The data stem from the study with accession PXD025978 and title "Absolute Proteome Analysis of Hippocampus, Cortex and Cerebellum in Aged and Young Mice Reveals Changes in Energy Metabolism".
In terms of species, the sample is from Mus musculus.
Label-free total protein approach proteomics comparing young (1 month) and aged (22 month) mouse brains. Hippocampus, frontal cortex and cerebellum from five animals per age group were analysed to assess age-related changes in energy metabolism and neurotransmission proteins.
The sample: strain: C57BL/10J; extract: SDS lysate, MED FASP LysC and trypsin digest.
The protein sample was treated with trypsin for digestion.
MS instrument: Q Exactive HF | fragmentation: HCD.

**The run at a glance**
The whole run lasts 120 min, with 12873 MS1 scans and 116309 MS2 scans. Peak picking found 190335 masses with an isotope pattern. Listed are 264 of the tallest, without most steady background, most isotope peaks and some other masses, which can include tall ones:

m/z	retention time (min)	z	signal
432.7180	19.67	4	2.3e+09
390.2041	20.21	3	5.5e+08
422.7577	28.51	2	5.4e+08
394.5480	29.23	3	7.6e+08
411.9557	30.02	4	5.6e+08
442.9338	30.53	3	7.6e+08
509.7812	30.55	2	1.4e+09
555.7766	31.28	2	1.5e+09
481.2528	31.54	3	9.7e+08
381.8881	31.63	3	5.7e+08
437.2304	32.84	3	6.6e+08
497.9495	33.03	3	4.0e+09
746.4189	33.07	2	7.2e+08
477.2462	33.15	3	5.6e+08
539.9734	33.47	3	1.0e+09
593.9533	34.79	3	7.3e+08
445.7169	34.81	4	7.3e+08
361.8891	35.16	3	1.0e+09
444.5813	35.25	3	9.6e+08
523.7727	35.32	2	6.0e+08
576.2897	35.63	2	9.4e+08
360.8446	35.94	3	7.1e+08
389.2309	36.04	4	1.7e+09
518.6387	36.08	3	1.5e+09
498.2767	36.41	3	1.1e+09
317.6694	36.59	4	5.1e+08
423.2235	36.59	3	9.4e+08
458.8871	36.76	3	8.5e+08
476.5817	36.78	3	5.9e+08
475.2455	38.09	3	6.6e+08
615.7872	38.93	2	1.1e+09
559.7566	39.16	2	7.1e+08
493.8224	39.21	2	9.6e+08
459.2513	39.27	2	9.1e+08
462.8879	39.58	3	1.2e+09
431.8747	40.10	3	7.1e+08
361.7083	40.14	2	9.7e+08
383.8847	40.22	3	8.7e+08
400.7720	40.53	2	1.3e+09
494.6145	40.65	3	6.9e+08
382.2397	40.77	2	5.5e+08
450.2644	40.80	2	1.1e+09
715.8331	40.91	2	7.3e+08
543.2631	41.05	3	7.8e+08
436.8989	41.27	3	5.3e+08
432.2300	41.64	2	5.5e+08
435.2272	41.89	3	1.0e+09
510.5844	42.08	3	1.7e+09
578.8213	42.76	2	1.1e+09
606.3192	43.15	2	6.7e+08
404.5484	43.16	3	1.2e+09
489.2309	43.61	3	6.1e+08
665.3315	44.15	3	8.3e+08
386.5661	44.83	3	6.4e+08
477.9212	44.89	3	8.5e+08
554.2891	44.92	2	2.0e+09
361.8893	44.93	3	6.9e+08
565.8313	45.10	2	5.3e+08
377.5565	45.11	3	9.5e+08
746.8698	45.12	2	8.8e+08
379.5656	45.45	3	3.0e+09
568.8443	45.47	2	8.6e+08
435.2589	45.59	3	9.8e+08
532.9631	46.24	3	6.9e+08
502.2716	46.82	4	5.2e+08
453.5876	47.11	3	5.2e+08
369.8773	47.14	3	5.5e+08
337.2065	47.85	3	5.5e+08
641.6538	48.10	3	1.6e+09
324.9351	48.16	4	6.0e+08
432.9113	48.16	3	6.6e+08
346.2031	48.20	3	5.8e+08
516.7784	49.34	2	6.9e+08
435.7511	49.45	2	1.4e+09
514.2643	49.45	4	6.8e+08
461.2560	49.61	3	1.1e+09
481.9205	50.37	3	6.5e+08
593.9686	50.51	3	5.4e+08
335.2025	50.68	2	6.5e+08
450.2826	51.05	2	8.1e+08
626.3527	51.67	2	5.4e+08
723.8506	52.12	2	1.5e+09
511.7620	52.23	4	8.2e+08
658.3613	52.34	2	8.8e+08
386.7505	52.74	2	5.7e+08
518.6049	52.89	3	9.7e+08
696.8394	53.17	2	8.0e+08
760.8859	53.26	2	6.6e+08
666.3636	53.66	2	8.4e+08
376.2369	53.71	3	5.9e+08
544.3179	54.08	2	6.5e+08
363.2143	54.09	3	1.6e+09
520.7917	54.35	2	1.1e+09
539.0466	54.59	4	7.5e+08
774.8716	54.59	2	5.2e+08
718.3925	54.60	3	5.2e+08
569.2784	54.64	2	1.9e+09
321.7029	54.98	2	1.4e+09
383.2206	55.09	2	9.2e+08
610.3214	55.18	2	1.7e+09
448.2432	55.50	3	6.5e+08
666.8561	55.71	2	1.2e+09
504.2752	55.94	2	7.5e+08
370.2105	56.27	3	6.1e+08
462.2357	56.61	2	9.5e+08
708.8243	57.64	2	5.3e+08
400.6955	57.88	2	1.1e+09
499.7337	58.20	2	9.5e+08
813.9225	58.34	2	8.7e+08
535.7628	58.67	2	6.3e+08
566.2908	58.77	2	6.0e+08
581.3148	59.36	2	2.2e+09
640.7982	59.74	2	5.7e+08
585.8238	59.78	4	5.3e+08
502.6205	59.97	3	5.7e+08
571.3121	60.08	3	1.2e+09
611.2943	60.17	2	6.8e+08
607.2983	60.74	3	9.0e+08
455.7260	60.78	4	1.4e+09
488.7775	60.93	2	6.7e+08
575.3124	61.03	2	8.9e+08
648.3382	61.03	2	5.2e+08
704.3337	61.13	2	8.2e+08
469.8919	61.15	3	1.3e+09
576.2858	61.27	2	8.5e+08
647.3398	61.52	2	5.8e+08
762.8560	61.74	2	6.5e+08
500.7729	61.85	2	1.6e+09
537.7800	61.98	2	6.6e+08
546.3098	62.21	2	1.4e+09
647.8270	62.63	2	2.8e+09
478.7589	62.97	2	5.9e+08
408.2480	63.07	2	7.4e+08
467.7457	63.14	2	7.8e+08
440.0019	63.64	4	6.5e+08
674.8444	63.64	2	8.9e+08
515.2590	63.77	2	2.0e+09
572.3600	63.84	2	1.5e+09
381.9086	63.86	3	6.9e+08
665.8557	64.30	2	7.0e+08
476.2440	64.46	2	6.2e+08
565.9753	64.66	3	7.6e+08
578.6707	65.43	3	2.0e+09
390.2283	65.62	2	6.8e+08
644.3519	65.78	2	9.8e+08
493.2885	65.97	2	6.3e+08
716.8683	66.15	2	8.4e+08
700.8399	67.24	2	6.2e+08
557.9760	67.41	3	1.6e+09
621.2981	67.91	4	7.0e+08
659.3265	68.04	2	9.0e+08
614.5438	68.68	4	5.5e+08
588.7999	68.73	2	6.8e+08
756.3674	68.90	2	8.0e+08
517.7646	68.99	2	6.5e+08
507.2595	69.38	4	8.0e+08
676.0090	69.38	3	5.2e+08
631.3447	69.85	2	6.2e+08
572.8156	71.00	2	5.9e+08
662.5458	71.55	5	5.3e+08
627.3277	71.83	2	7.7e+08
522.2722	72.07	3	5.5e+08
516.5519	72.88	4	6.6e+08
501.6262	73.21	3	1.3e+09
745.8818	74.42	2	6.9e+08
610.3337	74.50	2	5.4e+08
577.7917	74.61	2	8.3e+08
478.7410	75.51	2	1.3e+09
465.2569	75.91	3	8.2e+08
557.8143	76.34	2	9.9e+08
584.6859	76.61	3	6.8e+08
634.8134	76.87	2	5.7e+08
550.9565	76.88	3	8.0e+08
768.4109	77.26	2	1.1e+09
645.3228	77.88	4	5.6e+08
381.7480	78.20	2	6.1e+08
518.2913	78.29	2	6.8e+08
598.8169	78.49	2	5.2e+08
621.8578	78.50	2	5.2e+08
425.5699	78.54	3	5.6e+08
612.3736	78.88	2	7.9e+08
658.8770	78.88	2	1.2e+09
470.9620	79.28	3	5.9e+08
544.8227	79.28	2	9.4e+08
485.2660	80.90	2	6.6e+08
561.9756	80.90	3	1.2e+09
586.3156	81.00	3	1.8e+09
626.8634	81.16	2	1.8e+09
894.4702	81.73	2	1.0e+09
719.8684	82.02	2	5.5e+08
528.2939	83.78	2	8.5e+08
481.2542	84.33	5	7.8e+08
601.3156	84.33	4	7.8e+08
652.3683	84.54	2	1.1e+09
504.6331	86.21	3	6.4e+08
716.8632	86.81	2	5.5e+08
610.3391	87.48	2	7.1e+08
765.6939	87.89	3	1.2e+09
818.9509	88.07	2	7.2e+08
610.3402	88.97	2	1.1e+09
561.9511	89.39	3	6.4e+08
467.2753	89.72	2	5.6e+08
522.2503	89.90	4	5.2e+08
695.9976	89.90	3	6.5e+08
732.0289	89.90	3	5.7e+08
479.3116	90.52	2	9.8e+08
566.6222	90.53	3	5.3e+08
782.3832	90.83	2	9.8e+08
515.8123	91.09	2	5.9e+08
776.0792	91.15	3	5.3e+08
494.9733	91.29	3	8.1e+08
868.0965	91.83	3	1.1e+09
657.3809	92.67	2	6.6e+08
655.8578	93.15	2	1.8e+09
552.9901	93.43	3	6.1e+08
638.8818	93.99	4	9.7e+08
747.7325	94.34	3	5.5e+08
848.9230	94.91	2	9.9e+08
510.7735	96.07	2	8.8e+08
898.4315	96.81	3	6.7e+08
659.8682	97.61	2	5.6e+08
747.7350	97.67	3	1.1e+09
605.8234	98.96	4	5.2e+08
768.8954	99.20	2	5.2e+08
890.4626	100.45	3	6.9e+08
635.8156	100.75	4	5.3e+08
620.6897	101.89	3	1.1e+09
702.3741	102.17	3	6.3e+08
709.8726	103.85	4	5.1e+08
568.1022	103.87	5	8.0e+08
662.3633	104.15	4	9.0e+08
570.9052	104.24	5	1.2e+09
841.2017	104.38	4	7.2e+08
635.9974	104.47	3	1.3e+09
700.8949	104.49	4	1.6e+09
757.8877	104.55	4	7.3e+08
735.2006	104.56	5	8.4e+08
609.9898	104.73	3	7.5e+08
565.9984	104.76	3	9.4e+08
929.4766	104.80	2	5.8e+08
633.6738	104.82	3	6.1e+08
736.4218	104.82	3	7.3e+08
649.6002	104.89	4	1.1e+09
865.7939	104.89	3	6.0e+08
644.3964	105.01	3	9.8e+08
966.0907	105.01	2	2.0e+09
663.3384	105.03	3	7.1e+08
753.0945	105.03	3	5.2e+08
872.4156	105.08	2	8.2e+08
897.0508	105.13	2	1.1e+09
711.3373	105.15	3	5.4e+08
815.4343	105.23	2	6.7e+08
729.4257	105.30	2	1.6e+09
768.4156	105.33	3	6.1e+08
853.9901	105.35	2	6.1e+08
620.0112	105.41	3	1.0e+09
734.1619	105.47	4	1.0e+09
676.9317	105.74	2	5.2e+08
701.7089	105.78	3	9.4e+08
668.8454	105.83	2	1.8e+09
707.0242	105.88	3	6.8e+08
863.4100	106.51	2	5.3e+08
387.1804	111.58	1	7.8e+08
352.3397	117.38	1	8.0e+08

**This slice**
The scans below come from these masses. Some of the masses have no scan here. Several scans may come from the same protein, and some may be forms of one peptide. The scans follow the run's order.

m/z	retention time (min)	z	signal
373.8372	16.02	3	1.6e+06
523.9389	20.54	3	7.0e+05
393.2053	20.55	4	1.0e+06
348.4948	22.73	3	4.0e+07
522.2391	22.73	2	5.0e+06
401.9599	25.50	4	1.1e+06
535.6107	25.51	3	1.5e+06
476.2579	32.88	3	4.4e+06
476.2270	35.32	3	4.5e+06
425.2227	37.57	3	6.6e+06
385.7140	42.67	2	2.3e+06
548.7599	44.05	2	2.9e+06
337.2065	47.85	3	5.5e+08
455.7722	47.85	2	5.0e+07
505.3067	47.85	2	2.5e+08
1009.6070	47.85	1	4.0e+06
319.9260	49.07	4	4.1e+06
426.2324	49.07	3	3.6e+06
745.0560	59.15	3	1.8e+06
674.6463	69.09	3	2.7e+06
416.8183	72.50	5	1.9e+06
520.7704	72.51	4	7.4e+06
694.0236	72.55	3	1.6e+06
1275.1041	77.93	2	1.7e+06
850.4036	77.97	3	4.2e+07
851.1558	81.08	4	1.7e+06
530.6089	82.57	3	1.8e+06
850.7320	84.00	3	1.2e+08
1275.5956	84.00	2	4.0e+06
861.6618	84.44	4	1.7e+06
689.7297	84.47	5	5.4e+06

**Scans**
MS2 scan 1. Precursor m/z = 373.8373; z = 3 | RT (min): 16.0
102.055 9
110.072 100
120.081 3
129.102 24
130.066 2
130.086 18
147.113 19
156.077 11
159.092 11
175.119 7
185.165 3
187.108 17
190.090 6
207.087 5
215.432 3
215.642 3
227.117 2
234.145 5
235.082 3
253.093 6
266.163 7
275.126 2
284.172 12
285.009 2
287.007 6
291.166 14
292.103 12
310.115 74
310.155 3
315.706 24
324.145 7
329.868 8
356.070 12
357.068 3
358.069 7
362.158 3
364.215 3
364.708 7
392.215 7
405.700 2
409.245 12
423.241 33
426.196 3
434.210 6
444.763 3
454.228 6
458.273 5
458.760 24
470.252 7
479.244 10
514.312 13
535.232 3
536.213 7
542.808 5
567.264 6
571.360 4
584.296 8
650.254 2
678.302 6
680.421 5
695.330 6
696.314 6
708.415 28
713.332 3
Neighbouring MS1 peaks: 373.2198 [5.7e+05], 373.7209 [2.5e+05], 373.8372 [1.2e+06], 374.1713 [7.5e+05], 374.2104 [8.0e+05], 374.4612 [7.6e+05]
Identified fragments:
102.055  imm. E
110.072  imm. H
129.102  y1-H2O+
130.086  y1-NH3+
147.113  y1+
159.092  imm. W
227.117  y3-NH3++
235.082  b2-H2O+
253.093  b2+
266.163  y2-H2O+
284.172  y2+
292.103  b3-H2O+
310.115  b3+
324.145  internal-WH
405.700  y6++
434.210  y7++
470.252  y3+
536.213  b5+
567.264  y4-NH3+
584.296  y4+
650.254  b6+
695.330  y5-H2O+
696.314  y5-NH3+
713.332  y5+
Likeliest peptide: HN[Deamidated]GPENWHK (0.99)
Source protein: Carbonic anhydrase 2 (Ca2, P00920)

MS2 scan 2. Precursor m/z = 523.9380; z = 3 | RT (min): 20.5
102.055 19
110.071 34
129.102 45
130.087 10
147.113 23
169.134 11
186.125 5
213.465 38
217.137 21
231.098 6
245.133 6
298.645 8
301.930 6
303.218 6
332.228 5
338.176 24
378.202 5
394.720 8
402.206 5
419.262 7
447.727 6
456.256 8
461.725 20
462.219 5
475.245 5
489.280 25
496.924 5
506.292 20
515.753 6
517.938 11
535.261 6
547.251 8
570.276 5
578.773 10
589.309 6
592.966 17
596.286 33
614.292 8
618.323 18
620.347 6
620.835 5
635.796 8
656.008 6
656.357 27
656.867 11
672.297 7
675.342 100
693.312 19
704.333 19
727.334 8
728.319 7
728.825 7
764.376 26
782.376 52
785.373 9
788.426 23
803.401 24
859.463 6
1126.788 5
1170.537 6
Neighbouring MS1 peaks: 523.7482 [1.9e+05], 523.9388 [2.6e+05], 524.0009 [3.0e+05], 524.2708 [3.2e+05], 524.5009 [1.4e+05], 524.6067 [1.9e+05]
Identified fragments:
102.055  a1+
129.102  y1-H2O+
130.087  y1-NH3+
147.113  y1+
231.098  a2+
298.645  b6-H2O++
303.218  y2+
338.176  y6++
394.720  y7++
489.280  y4+
517.938  precursor-H2O+++
596.286  b6-H2O+
614.292  b6+
618.323  y5+
620.835  y12++
656.357  y13++
675.342  y6+
764.376  b8-H2O+
782.376  b8+
788.426  y7+
859.463  y8+
Likeliest peptide: EEARAGPALGEGERK (0.99)
Source protein: Serrate RNA effector molecule homolog (Srrt, Q99MR6)

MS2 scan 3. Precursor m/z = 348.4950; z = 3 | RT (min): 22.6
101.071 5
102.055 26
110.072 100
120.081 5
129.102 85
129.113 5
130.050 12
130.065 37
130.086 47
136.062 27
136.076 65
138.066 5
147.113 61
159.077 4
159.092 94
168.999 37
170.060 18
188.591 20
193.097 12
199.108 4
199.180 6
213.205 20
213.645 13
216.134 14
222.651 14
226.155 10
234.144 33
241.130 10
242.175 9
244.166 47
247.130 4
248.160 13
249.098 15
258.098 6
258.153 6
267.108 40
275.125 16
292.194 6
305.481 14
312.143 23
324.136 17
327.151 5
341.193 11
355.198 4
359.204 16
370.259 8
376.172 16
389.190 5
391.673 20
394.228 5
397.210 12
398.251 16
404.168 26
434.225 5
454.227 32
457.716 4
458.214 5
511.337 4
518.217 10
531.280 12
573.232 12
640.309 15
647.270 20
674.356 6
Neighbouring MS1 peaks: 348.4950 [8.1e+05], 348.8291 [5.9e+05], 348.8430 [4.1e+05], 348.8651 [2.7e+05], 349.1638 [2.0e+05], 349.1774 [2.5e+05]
Identified fragments:
102.055  a1+
110.072  imm. H
129.102  y1-H2O+
130.050  b1+
130.086  y1-NH3+
136.076  imm. Y
147.113  y1+
159.092  imm. W
199.108  y3++
216.134  y2-H2O+
234.144  y2+
247.130  internal-HH-CO
249.098  b2-H2O+
267.108  b2+
275.125  internal-HH
305.481  y7+++
312.143  y5-NH3++
324.136  b5++
376.172  a3+
389.190  y6++
397.210  y3+
404.168  b3+
454.227  y4+
457.716  y7++
458.214  y7++ isotope
640.309  y5+
647.270  b5+
Likeliest peptide: [Acetyl]-SHHWGYSK (0.99)
Source protein: Carbonic anhydrase 2 (Ca2, P00920)
Apparently also in the isolation window: IRQLPADTK [z=3] - y2+ 248.160, b3+ 398.251, y4+ 434.225, b4+ 511.337, y5+ 531.280

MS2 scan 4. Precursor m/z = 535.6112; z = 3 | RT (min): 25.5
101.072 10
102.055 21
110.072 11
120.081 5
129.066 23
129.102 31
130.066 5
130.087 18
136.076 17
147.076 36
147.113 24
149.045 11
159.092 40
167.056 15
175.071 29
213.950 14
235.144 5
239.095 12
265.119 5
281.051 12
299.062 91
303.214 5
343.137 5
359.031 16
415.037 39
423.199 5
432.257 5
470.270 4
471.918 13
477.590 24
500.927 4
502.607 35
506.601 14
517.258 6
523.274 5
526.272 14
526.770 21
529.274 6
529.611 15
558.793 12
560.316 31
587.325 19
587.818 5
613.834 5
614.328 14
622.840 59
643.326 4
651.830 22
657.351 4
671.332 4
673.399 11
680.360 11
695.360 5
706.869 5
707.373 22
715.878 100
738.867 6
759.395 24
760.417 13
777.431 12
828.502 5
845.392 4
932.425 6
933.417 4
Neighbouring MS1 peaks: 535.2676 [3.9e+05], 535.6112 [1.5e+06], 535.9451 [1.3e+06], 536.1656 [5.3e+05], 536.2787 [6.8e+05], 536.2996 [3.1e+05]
Identified fragments:
101.072  imm. Q
102.055  imm. E
129.102  y1-H2O+
130.087  y1-NH3+
147.076  a2+
147.113  y1+
159.092  imm. W
175.071  b2+
303.214  y2+
343.137  b3-H2O+
423.199  b7++
432.257  y3+
477.590  y11+++
506.601  y12+++
529.611  precursor-H2O+++
560.316  y4+
587.325  y9++
613.834  y10-H2O++
614.328  y10-NH3++
622.840  y10++
673.399  y5+
706.869  y11-H2O++
707.373  y11-NH3++
715.878  y11++
759.395  y12++
845.392  b7+
932.425  b8+
Likeliest peptide: SSWARQESLQERK (0.99)
Source protein: Lipid droplet-regulating VLDL assembly factor AUP1 (Aup1, P70295)

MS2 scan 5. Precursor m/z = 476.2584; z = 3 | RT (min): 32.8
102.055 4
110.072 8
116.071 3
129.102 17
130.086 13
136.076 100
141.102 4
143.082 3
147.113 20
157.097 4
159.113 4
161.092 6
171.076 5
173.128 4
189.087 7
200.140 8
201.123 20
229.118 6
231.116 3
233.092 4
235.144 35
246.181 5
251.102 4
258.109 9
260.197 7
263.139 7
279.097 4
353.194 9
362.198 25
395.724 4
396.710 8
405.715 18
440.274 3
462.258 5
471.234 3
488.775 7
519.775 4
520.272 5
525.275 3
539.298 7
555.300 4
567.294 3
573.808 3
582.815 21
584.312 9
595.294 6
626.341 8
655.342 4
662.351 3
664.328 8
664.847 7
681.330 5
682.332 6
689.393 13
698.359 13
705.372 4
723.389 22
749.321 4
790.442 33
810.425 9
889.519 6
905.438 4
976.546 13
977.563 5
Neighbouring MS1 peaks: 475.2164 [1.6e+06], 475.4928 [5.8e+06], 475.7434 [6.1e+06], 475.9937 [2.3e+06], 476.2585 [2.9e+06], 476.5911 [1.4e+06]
Identified fragments:
102.055  imm. E
129.102  y1-H2O+
130.086  y1-NH3+
136.076  imm. Y
147.113  y1+
161.092  internal-ST-CO
171.076  internal-ST-H2O
173.128  internal-VT-CO
189.087  internal-ST
201.123  internal-VT
233.092  internal-YS-H2O
235.144  a2+
251.102  internal-YS
260.197  y2+
263.139  b2+
395.724  y7++
488.775  y9++
539.298  y10++
573.808  y11-H2O++
582.815  y11++
655.342  y12-H2O++
689.393  y6+
790.442  y7+
889.519  y8+
976.546  y9+
Likeliest peptide: VYSTSVTGSREIK (0.99)
Source protein: SH3 domain-binding glutamic acid-rich-like protein 3 (Sh3bgrl3, Q91VW3)

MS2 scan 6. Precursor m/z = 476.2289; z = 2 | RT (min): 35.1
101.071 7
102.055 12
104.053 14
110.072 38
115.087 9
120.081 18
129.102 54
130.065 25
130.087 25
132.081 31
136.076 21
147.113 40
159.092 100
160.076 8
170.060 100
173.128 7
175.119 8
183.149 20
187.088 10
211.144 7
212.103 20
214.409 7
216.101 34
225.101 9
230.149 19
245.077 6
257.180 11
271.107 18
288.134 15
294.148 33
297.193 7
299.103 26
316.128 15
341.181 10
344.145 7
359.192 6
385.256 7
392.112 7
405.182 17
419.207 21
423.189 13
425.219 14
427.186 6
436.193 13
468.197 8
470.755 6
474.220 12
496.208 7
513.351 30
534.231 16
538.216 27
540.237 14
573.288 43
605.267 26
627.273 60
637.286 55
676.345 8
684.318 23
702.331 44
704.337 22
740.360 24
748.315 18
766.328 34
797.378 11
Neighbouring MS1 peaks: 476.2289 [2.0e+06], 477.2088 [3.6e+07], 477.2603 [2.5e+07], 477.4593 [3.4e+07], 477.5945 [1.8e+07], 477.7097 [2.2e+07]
Identified fragments:
136.076  imm. Y
175.119  y1+
212.103  b3+
419.207  y7++
425.219  y3+
540.237  y4+
627.273  y5+
740.360  y6+
Likeliest peptide: GGPLSDSYR (0.90)
Source protein: Carbonic anhydrase 2 (Ca2, P00920)
Apparently also in the isolation window: RFDDAVVQSDM[Oxidation]K [z=3] - y1+ 147.113, y2+ 294.148, y4+ 496.208, b4+ 534.231, b5+ 605.267, b6+ 704.337

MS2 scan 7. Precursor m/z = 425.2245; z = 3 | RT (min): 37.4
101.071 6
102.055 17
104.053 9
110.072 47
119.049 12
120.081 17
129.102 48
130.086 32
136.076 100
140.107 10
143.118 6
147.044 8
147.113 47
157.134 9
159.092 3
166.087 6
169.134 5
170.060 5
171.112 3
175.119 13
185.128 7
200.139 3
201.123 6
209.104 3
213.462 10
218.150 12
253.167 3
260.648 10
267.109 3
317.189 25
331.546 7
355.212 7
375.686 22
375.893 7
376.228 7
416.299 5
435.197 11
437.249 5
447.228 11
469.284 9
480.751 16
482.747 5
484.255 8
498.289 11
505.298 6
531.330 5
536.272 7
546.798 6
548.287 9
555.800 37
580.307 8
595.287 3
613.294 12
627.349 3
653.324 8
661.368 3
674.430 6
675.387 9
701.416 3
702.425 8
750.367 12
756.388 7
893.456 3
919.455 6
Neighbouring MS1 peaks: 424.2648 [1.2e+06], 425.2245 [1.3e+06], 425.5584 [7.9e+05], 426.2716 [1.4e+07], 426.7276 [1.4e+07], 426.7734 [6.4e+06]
Identified fragments:
102.055  imm. E
110.072  imm. H
129.102  y1-H2O+
130.086  y1-NH3+
136.076  imm. Y
147.113  y1+
200.139  y2-H2O+
201.123  y2-NH3+
209.104  internal-HA
218.150  y2+
267.109  internal-EH
355.212  y3+
435.197  b3+
484.255  y4+
498.289  y8++
546.798  y9-H2O++
548.287  b4+
555.800  y9++
595.287  y5-H2O+
613.294  y5+
661.368  b5+
919.455  b7+
Likeliest peptide: YDRLLEEHAK (0.99)
Source protein: B-cell receptor-associated protein 31 (Bcap31, Q61335)

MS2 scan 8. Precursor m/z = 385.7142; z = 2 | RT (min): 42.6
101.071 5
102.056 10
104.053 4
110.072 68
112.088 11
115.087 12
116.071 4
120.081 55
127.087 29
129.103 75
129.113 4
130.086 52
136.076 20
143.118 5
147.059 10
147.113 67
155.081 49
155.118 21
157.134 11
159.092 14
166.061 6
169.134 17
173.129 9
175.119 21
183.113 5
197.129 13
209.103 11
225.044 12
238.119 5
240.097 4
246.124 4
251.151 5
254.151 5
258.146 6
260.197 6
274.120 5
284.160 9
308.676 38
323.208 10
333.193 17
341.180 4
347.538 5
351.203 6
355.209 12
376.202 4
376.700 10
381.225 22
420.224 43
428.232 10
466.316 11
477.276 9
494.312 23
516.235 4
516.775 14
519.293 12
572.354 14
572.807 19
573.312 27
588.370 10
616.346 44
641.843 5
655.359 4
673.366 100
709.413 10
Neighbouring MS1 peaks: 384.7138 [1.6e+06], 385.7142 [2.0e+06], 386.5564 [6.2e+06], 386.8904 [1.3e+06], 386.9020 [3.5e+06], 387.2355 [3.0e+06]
Identified fragments:
127.087  a2+
129.103  y1-H2O+
130.086  y1-NH3+
147.113  y1+
155.081  b2+
159.092  imm. W
169.134  internal-PV-CO
197.129  internal-PV
246.124  internal-SW-CO
254.151  internal-GPV
274.120  internal-SW
284.160  internal-PVS
308.676  y5++
323.208  a4+
333.193  y2+
341.180  internal-GPVS
351.203  b4+
420.224  y3+
519.293  y4+
616.346  y5+
655.359  y6-H2O+
673.366  y6+
Likeliest peptide: PGPVSWK (0.99)
Source protein: Protein SCO1 homolog, mitochondrial (Sco1, Q5SUC9)

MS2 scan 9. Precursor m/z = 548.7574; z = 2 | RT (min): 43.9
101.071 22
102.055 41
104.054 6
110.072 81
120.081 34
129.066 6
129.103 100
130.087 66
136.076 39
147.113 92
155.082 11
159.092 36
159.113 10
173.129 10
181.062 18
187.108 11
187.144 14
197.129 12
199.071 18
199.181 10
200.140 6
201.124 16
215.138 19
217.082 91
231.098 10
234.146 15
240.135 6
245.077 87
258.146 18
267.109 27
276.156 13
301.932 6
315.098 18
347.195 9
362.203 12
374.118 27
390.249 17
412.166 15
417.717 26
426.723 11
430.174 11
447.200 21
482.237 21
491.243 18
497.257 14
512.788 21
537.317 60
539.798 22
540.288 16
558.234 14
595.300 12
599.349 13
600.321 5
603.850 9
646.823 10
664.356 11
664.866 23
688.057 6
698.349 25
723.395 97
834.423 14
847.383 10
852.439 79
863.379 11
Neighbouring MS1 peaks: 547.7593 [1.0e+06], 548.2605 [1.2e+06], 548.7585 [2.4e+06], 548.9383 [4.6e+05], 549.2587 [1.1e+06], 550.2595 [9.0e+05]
Identified fragments:
102.055  imm. E
120.081  imm. F
129.103  y1-H2O+
130.087  y1-NH3+
147.113  y1+
159.092  imm. W
217.082  a2+
234.146  y2+
245.077  b2+
362.203  y5++
374.118  b3+
390.249  y3+
417.717  y6-H2O++
426.723  y6++
482.237  y7-H2O++
491.243  y7++
537.317  y4+
723.395  y5+
834.423  y6-H2O+
852.439  y6+
863.379  b6+
Likeliest peptide: DEEWFRSK (0.99)
Source protein: Serrate RNA effector molecule homolog (Srrt, Q99MR6)

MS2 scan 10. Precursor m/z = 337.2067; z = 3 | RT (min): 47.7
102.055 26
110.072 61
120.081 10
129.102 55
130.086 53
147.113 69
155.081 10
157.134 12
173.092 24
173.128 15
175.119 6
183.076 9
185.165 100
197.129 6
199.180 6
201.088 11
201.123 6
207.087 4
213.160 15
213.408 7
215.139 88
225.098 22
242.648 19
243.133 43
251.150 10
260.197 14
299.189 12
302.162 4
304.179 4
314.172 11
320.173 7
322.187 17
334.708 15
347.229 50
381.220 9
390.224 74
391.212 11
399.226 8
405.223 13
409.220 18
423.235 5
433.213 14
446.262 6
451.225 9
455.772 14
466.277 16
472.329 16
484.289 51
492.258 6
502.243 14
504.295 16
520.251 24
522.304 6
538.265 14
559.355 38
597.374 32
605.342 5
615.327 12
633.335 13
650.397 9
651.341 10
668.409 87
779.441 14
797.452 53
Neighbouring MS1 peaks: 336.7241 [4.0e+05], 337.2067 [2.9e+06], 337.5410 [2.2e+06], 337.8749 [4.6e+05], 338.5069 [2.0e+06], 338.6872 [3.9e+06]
Identified fragments:
102.055  imm. E
110.072  imm. H
129.102  y1-H2O+
130.086  y1-NH3+
147.113  y1+
173.092  internal-EA-CO
173.128  internal-SI-CO
183.076  internal-EA-H2O
185.165  a2+
201.088  internal-EA
201.123  internal-SI
207.087  internal-HS-H2O
213.160  b2+
215.139  internal-LE-CO
225.098  internal-HS
242.648  y4++
243.133  internal-LE
251.150  internal-LH
260.197  y2+
299.189  y5++
314.172  internal-LEA
322.187  internal-ALH
334.708  y6++
347.229  y3+
390.224  y7-H2O++
399.226  y7++
409.220  internal-ALHS
455.772  y8++
466.277  y4-H2O+
484.289  y4+
597.374  y5+
650.397  y6-H2O+
668.409  y6+
779.441  y7-H2O+
797.452  y7+
Likeliest peptide: VLEALHSIK (0.99)
Source protein: Carbonic anhydrase 2 (Ca2, P00920)

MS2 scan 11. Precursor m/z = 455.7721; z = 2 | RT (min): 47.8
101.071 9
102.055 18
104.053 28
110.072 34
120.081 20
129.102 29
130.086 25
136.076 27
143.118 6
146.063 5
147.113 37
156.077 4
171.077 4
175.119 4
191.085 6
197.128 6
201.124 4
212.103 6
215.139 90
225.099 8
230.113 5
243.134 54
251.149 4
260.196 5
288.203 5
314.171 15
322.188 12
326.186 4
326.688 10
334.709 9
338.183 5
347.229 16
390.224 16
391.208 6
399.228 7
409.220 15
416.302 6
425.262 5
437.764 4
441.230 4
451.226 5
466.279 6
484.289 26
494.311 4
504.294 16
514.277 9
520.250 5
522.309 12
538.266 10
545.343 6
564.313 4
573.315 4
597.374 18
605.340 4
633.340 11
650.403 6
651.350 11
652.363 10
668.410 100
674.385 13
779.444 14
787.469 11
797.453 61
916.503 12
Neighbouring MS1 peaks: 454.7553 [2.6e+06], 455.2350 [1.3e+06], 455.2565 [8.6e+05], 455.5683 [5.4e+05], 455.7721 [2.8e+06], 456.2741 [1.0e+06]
Compared with scan 10, this peptide measures about 99.07 Da lighter. The two peak together, so the shorter may have broken off the longer in the ion source. Recurring here: scan 10's y2+, y3+, y4+, y5+, y6+, y6++, y7+ and y7++.
Identified fragments:
102.055  imm. E
110.072  imm. H
129.102  y1-H2O+
130.086  y1-NH3+
147.113  y1+
201.124  internal-SI
215.139  a2+
225.099  internal-HS
243.134  b2+
251.149  internal-LH
260.196  y2+
314.171  b3+
322.188  internal-ALH
334.709  y6++
338.183  internal-LHS
347.229  y3+
390.224  y7-H2O++
399.228  y7++
409.220  internal-ALHS
466.279  y4-H2O+
484.289  y4+
564.313  b5+
597.374  y5+
633.340  b6-H2O+
650.403  y6-H2O+
651.350  b6+
668.410  y6+
779.444  y7-H2O+
797.453  y7+
Likeliest peptide: LEALHSIK (0.99)
Source protein: Carbonic anhydrase 2 (Ca2, P00920)

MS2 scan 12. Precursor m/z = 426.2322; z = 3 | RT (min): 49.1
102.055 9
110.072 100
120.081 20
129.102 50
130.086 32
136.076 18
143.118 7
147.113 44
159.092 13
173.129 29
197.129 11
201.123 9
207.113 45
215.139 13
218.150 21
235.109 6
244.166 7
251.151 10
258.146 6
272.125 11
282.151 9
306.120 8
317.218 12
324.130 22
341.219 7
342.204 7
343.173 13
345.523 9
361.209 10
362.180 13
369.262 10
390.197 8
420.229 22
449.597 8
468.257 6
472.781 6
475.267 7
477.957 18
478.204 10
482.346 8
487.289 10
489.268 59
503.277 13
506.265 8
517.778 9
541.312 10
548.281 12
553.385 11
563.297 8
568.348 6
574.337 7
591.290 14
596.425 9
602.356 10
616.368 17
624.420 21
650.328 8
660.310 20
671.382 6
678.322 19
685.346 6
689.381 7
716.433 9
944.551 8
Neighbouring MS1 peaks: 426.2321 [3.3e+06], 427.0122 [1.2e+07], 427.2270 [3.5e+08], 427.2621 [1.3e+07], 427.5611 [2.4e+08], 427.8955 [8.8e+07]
Identified fragments:
102.055  a1+
110.072  imm. H
129.102  y1-H2O+
130.086  y1-NH3+
147.113  y1+
159.092  imm. W
215.139  a2+
343.173  y5++
345.523  y8+++
362.180  b3-H2O+
420.229  precursor-H2O+++
475.267  b4-H2O+
506.265  b8-H2O++
517.778  y8++
548.281  y4+
574.337  b5-H2O+
685.346  y5+
Likeliest peptide: ELHLVHWNTK (0.85)
Source protein: Carbonic anhydrase 2 (Ca2, P00920)

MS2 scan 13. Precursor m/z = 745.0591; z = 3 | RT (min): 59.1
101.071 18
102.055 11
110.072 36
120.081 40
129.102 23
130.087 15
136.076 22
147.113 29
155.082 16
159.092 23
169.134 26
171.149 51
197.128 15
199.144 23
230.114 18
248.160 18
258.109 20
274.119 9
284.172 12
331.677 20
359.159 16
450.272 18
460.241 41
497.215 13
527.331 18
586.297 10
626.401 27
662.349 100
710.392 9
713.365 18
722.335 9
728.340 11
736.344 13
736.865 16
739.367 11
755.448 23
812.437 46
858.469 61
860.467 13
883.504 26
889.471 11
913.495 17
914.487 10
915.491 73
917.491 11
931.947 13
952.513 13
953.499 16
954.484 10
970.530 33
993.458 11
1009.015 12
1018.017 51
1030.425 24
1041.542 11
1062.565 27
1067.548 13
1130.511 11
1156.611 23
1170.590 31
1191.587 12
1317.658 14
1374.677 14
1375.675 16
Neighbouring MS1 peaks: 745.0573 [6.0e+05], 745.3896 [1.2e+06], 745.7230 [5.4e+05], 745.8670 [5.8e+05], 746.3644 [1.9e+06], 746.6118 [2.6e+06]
Identified fragments:
101.071  imm. Q
102.055  imm. E
110.072  imm. H
129.102  y1-H2O+
130.087  y1-NH3+
136.076  imm. Y
147.113  y1+
171.149  a2+
199.144  b2+
284.172  y2+
710.392  y11++
953.499  y15++
1009.015  y16-H2O++
1018.017  y16++
Likeliest peptide: VVEELEDRPELQHVYLHK (0.90)
Source protein: Vacuolar protein sorting-associated protein 41 homolog (Vps41, Q5KU39)

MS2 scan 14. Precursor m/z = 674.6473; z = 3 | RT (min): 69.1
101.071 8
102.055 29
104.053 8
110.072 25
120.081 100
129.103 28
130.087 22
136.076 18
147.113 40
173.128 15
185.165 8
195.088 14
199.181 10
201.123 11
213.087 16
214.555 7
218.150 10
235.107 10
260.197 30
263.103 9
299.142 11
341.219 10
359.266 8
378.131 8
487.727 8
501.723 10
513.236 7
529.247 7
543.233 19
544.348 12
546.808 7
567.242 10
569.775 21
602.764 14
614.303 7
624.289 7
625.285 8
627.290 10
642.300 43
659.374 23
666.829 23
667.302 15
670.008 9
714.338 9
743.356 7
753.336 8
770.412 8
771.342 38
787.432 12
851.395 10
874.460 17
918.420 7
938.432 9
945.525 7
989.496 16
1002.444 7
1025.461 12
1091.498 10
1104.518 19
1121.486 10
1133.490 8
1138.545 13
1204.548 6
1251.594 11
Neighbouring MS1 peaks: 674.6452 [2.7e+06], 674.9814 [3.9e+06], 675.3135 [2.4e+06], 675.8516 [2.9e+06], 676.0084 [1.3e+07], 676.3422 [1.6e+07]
Identified fragments:
101.071  imm. Q
102.055  imm. E
110.072  imm. H
120.081  imm. F
129.103  y1-H2O+
130.087  y1-NH3+
147.113  y1+
195.088  b2+
235.107  internal-SF
260.197  y2+
263.103  internal-FD
359.266  y3+
378.131  internal-FDD
543.233  b5+
544.348  y5+
614.303  a6+
624.289  b6-H2O+
642.300  b6+
659.374  y6+
753.336  b7-H2O+
770.412  y7-NH3+
771.342  b7+
787.432  y7+
874.460  y8+
918.420  b8+
989.496  y9+
1104.518  y10+
1251.594  y11+
Likeliest peptide: GHSFNVEFDDSQDNAVLK (0.99)
Source protein: Carbonic anhydrase 2 (Ca2, P00920)

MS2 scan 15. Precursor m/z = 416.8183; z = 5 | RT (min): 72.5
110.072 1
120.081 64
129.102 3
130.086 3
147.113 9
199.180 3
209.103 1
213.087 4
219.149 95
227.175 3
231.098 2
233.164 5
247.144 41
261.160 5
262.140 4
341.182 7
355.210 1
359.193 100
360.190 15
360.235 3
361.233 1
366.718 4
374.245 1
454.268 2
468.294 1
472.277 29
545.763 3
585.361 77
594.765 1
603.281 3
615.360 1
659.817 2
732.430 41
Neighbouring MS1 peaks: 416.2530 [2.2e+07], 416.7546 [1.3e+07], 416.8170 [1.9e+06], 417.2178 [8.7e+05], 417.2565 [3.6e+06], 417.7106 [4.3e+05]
Identified fragments:
110.072  imm. H
120.081  imm. F
129.102  y1-H2O+
130.086  y1-NH3+
147.113  y1+
355.210  y3+
359.193  b8+++
468.294  y4+
615.360  y5+
659.817  b10++
Likeliest peptide: LDFRRQQMQDFFLAHK (0.90)
Source protein: Serrate RNA effector molecule homolog (Srrt, Q99MR6)

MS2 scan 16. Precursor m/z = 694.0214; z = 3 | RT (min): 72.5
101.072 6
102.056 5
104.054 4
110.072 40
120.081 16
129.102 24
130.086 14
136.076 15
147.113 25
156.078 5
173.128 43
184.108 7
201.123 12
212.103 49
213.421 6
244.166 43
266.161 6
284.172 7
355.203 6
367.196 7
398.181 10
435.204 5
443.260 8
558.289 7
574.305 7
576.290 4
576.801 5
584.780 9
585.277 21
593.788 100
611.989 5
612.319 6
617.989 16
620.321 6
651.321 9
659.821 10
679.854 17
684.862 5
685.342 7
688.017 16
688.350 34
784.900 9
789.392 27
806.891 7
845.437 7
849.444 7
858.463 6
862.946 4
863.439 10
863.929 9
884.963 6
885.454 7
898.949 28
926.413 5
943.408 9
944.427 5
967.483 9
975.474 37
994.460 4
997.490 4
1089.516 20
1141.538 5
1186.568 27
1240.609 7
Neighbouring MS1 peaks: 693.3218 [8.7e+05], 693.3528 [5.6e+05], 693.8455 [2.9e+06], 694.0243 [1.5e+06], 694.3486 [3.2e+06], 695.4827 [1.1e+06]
Identified fragments:
101.072  imm. Q
104.054  imm. M
110.072  imm. H
120.081  imm. F
129.102  y1-H2O+
130.086  y1-NH3+
147.113  y1+
201.123  a2+
266.161  y2-H2O+
284.172  y2+
593.788  b9-NH3++
617.989  y14+++
659.821  b10++
688.017  precursor-H2O+++
688.350  precursor-NH3+++
806.891  b12++
863.439  b13++
898.949  b14++
967.483  b15++
975.474  y15-NH3++
1186.568  b9-NH3+
Likeliest peptide: LDFRRQQMQDFFLAHK (0.90)
Source protein: Serrate RNA effector molecule homolog (Srrt, Q99MR6)
Apparently also in the isolation window: SLPNWTNMAQPK [z=2] - y2+ 244.166, y4+ 443.260, y5+ 574.305, y7+ 789.392, b8+ 944.427, y9+ 1089.516

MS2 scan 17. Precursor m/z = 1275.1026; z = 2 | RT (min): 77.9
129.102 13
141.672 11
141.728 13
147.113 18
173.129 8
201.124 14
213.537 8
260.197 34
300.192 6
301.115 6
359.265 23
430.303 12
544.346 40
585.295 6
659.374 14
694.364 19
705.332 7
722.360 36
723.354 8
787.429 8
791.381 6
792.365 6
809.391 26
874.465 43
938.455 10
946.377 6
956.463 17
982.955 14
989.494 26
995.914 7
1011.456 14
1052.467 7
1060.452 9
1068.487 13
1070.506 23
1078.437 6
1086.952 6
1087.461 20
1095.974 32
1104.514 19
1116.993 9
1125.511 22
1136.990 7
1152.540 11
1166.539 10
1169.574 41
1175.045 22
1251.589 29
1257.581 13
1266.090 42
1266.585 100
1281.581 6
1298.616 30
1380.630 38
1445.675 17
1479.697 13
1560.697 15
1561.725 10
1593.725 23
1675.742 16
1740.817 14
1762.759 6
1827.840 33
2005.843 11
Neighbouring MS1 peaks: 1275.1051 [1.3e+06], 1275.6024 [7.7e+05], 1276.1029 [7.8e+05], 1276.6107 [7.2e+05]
Relative to scan 14, this peptide measures about 527.27 Da heavier. The peaks in common include scan 14's y3+, y5+, y6+, y7+, y8+, y9+, y10+ and y11+. Shifted by that mass: scan 14's b2+ to 722.360 (b7+ here), b5+ to 1070.506 (b10+ here), b6+ to 1169.574 (b11+ here), b7+ to 1298.616 (b12+ here), b8+ to 1445.675 (b13+ here).
Identified fragments:
129.102  y1-H2O+
147.113  y1+
173.129  a2+
201.124  b2+
260.197  y2+
300.192  b3+
301.115  internal-DNA
359.265  y3+
430.303  y4+
544.346  y5+
585.295  b6+
659.374  y6+
694.364  a7+
705.332  b7-NH3+
722.360  b7+
723.354  b13++
787.429  y7+
791.381  b8-H2O+
792.365  b8-NH3+
809.391  b8+
874.465  y8+
938.455  b9-H2O+
956.463  b9+
982.955  y17++
989.494  y9+
1011.456  y18++
1060.452  b19++
1068.487  y19++
1070.506  b10+
1087.461  b20-NH3++
1095.974  b20++
1104.514  y10+
1116.993  y20-NH3++
1125.511  y20++
1136.990  b21-NH3++
1152.540  b11-NH3+
1166.539  y21-NH3++
1169.574  b11+
1175.045  y21++
1251.589  y11+
1266.090  precursor-H2O++
1266.585  precursor-NH3++
1281.581  b12-NH3+
1298.616  b12+
1380.630  y12+
1445.675  b13+
1479.697  y13+
1560.697  b14+
1593.725  y14+
1675.742  b15+
1740.817  y15+
1762.759  b16+
1827.840  y16+
2005.843  b18+
Likeliest peptide: SIVNNGHSFNVEFDDSQDNAVLK (0.99)
Source protein: Carbonic anhydrase 2 (Ca2, P00920)

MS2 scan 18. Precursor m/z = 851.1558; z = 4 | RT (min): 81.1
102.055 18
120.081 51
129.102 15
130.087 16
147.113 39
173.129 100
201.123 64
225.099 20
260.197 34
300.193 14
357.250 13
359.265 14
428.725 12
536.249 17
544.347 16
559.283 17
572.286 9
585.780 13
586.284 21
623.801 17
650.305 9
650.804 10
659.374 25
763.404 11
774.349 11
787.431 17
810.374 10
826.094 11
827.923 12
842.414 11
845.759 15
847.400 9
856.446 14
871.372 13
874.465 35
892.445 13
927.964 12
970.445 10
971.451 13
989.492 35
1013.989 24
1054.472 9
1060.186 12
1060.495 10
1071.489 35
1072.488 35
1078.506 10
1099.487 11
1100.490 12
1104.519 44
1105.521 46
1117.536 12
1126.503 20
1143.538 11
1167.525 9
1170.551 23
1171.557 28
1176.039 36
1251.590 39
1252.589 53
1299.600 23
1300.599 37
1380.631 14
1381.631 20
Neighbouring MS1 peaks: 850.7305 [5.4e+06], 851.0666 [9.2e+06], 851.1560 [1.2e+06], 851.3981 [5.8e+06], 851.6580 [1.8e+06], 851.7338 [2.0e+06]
Identified fragments:
102.055  imm. E
120.081  imm. F
129.102  y1-H2O+
130.087  y1-NH3+
147.113  y1+
225.099  b2+
260.197  y2+
357.250  y3+
428.725  b7++
559.283  b9++
623.801  b10++
763.404  y13++
774.349  b13++
827.923  y14++
856.446  b7+
892.445  y15++
927.964  y16++
1013.989  y18++
1078.506  y19++
1105.521  y28+++
Likeliest peptide: SHFRTLNFNEEGDAEEAMVDNWRPAQPLK (0.90)
Source protein: Carbonic anhydrase 2 (Ca2, P00920)

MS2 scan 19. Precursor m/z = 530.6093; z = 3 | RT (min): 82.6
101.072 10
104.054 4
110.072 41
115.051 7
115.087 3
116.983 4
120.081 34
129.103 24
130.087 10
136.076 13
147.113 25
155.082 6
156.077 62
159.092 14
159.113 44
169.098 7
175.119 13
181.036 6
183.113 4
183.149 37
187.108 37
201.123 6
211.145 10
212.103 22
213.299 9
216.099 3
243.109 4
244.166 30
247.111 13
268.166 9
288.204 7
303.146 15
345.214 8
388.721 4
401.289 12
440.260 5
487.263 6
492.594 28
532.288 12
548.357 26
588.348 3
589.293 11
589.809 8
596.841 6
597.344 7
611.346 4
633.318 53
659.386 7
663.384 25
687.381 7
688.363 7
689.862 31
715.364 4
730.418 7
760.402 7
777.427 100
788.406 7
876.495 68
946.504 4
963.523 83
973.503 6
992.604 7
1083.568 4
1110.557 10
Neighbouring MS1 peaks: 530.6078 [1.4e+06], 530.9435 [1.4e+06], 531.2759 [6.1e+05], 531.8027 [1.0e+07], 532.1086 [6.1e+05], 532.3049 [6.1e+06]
Identified fragments:
101.072  imm. Q
110.072  imm. H
115.051  b2+
120.081  imm. F
136.076  imm. Y
156.077  y1+
212.103  b3+
268.166  internal-GPL
303.146  y2+
492.594  y12+++
532.288  y8++
633.318  y10++
689.862  y11++
Likeliest peptide: GGPLSDSYRLIQFH (0.99)
Source protein: Carbonic anhydrase 2 (Ca2, P00920)

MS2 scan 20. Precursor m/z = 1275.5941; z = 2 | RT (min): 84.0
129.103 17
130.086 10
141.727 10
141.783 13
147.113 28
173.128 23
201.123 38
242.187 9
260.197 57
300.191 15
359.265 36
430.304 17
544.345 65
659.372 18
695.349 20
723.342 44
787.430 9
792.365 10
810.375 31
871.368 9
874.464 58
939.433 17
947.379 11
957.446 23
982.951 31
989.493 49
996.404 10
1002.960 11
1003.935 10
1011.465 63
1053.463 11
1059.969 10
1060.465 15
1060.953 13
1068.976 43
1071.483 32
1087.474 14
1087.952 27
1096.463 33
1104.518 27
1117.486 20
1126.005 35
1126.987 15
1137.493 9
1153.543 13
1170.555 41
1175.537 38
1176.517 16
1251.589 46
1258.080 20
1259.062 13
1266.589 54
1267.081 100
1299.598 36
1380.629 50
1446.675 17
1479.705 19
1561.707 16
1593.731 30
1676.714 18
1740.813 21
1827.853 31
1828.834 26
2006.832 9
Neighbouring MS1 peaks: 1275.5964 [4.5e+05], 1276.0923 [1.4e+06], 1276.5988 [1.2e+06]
Against scan 17, this peptide measures about 0.98 Da heavier. Shared peaks include scan 17's y11+, y12+, y13+, y14+, y15+, y16+, y17++ and y18++. Moved by the same mass: scan 17's b7+ to 723.342, b8+ to 810.375, b9+ to 957.446, b10+ to 1071.483, b11+ to 1170.555.
Identified fragments:
129.103  y1-H2O+
130.086  y1-NH3+
147.113  y1+
173.128  a2+
201.123  b2+
242.187  y2-H2O+
260.197  y2+
300.191  b3+
359.265  y3+
430.304  y4+
544.345  y5+
659.372  y6+
695.349  a7+
723.342  b7+
787.430  y7+
792.365  b8-H2O+
810.375  b8+
874.464  y8+
939.433  b9-H2O+
957.446  b9+
982.951  y17++
989.493  y9+
1002.960  y18-NH3++
1003.935  b18++
1011.465  y18++
1053.463  b10-H2O+
1059.969  y19-H2O++
1060.465  y19-NH3++
1060.953  b19++
1068.976  y19++
1071.483  b10+
1087.952  b20-NH3++
1096.463  b20++
1104.518  y10+
1117.486  y20-NH3++
1126.005  y20++
1137.493  b21-NH3++
1153.543  b11-NH3+
1170.555  b11+
1175.537  y21++
1251.589  y11+
1266.589  precursor-H2O++
1267.081  precursor-NH3++
1299.598  b12+
1380.629  y12+
1446.675  b13+
1479.705  y13+
1561.707  b14+
1593.731  y14+
1676.714  b15+
1740.813  y15+
1827.853  y16+
2006.832  b18+
Likeliest peptide: SIVNN[Deamidated]GHSFNVEFDDSQDNAVLK (0.98)
Source protein: Carbonic anhydrase 2 (Ca2, P00920)

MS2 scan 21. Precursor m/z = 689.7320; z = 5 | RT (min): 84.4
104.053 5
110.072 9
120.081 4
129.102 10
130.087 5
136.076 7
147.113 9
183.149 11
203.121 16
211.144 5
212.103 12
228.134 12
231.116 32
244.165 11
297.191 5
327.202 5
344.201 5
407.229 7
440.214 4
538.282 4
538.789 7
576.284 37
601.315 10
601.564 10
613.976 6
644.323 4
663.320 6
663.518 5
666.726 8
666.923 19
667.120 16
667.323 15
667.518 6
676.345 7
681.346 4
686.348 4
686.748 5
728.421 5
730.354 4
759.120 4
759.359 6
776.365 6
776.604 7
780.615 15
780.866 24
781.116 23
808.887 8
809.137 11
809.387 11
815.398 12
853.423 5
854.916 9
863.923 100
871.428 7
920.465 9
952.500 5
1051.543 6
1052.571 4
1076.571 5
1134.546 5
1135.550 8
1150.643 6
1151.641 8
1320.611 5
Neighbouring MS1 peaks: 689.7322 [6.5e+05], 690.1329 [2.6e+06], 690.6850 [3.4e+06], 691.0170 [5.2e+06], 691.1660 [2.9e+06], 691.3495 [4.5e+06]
Identified fragments:
110.072  imm. H
120.081  imm. F
129.102  y1-H2O+
130.087  y1-NH3+
136.076  imm. Y
147.113  y1+
212.103  b3+
681.346  b17+++
853.423  y8-H2O+
871.428  y8+
Likeliest peptide: GGPLSDSYRLIQFHFHWGSSDGQGSEHTVNK picked at isotope +1 (0.60)
Source protein: Carbonic anhydrase 2 (Ca2, P00920), if the peptide is right

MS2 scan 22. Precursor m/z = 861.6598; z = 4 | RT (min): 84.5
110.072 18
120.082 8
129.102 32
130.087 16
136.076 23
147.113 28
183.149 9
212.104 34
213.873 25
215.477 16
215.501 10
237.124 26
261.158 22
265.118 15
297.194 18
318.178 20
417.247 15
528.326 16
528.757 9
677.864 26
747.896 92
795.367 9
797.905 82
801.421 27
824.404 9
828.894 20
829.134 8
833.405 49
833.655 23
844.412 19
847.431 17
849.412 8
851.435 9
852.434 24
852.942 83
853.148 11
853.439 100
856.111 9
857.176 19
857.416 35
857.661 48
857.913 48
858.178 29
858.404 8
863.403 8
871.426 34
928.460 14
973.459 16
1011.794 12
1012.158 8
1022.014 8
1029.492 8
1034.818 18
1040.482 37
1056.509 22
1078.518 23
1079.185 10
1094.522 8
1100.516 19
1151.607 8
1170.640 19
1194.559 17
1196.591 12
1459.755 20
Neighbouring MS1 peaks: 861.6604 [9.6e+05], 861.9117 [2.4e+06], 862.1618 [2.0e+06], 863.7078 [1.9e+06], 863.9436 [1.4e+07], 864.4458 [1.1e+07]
Identified fragments:
110.072  imm. H
120.082  imm. F
129.102  y1-H2O+
130.087  y1-NH3+
136.076  imm. Y
147.113  y1+
212.104  b3+
261.158  y2+
528.757  y10++
858.404  b23+++
871.426  y8+
928.460  b16++
1029.492  b10-NH3+
1040.482  y27+++
1056.509  y10+
1194.559  b21++
Likeliest peptide: GGPLSDSYRLIQFHFHWGSSDGQGSEHTVNK (0.60)
Source protein: Carbonic anhydrase 2 (Ca2, P00920), if the peptide is right

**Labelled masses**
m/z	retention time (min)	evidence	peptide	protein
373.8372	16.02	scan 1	HN[Deamidated]GPENWHK	Ca2
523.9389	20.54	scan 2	EEARAGPALGEGERK	Srrt
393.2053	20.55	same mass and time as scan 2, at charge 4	EEARAGPALGEGERK	Srrt
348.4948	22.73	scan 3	[Acetyl]-SHHWGYSK	Ca2
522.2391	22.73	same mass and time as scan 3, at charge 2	[Acetyl]-SHHWGYSK	Ca2
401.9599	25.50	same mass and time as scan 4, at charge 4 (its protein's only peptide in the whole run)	SSWARQESLQERK	Aup1 (rests on one peptide)
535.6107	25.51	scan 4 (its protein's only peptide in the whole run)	SSWARQESLQERK	Aup1 (rests on one peptide)
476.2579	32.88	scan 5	VYSTSVTGSREIK	Sh3bgrl3
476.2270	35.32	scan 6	GGPLSDSYR	Ca2
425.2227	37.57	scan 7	YDRLLEEHAK	Bcap31
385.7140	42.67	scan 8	PGPVSWK	Sco1
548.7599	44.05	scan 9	DEEWFRSK	Srrt
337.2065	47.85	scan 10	VLEALHSIK	Ca2
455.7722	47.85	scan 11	LEALHSIK	Ca2
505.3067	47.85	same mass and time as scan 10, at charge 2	VLEALHSIK	Ca2
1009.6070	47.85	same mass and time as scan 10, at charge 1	VLEALHSIK	Ca2
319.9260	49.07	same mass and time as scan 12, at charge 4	ELHLVHWNTK	Ca2
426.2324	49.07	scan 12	ELHLVHWNTK	Ca2
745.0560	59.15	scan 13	VVEELEDRPELQHVYLHK	Vps41
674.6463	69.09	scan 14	GHSFNVEFDDSQDNAVLK	Ca2
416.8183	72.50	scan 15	LDFRRQQMQDFFLAHK	Srrt
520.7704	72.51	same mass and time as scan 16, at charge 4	LDFRRQQMQDFFLAHK	Srrt
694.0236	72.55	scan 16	LDFRRQQMQDFFLAHK	Srrt
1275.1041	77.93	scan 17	SIVNNGHSFNVEFDDSQDNAVLK	Ca2
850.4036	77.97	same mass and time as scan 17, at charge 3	SIVNNGHSFNVEFDDSQDNAVLK	Ca2
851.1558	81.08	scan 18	SHFRTLNFNEEGDAEEAMVDNWRPAQPLK	Ca2
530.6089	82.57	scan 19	GGPLSDSYRLIQFH	Ca2
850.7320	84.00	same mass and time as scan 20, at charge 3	SIVNN[Deamidated]GHSFNVEFDDSQDNAVLK	Ca2
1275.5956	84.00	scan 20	SIVNN[Deamidated]GHSFNVEFDDSQDNAVLK	Ca2
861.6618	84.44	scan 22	GGPLSDSYRLIQFHFHWGSSDGQGSEHTVNK (uncertain)	Ca2, if the peptide is right
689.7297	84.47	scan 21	GGPLSDSYRLIQFHFHWGSSDGQGSEHTVNK picked at isotope +1 (uncertain)	Ca2, if the peptide is right

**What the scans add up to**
- Scans 1, 3, 6, 10, 11, 12, 14, 17, 18, 19 and 20: 10 peptides of Carbonic anhydrase 2 (Ca2, P00920). These scans cover residues 2-18, 58-94, 117-126, 159-167 and 223-251 of its 260 residues. Scans 21 and 22 may belong here too.
- Scans 2, 9, 15 and 16: 3 peptides of Serrate RNA effector molecule homolog (Srrt, Q99MR6). These scans cover residues 177-200 and 287-301 of its 875 residues.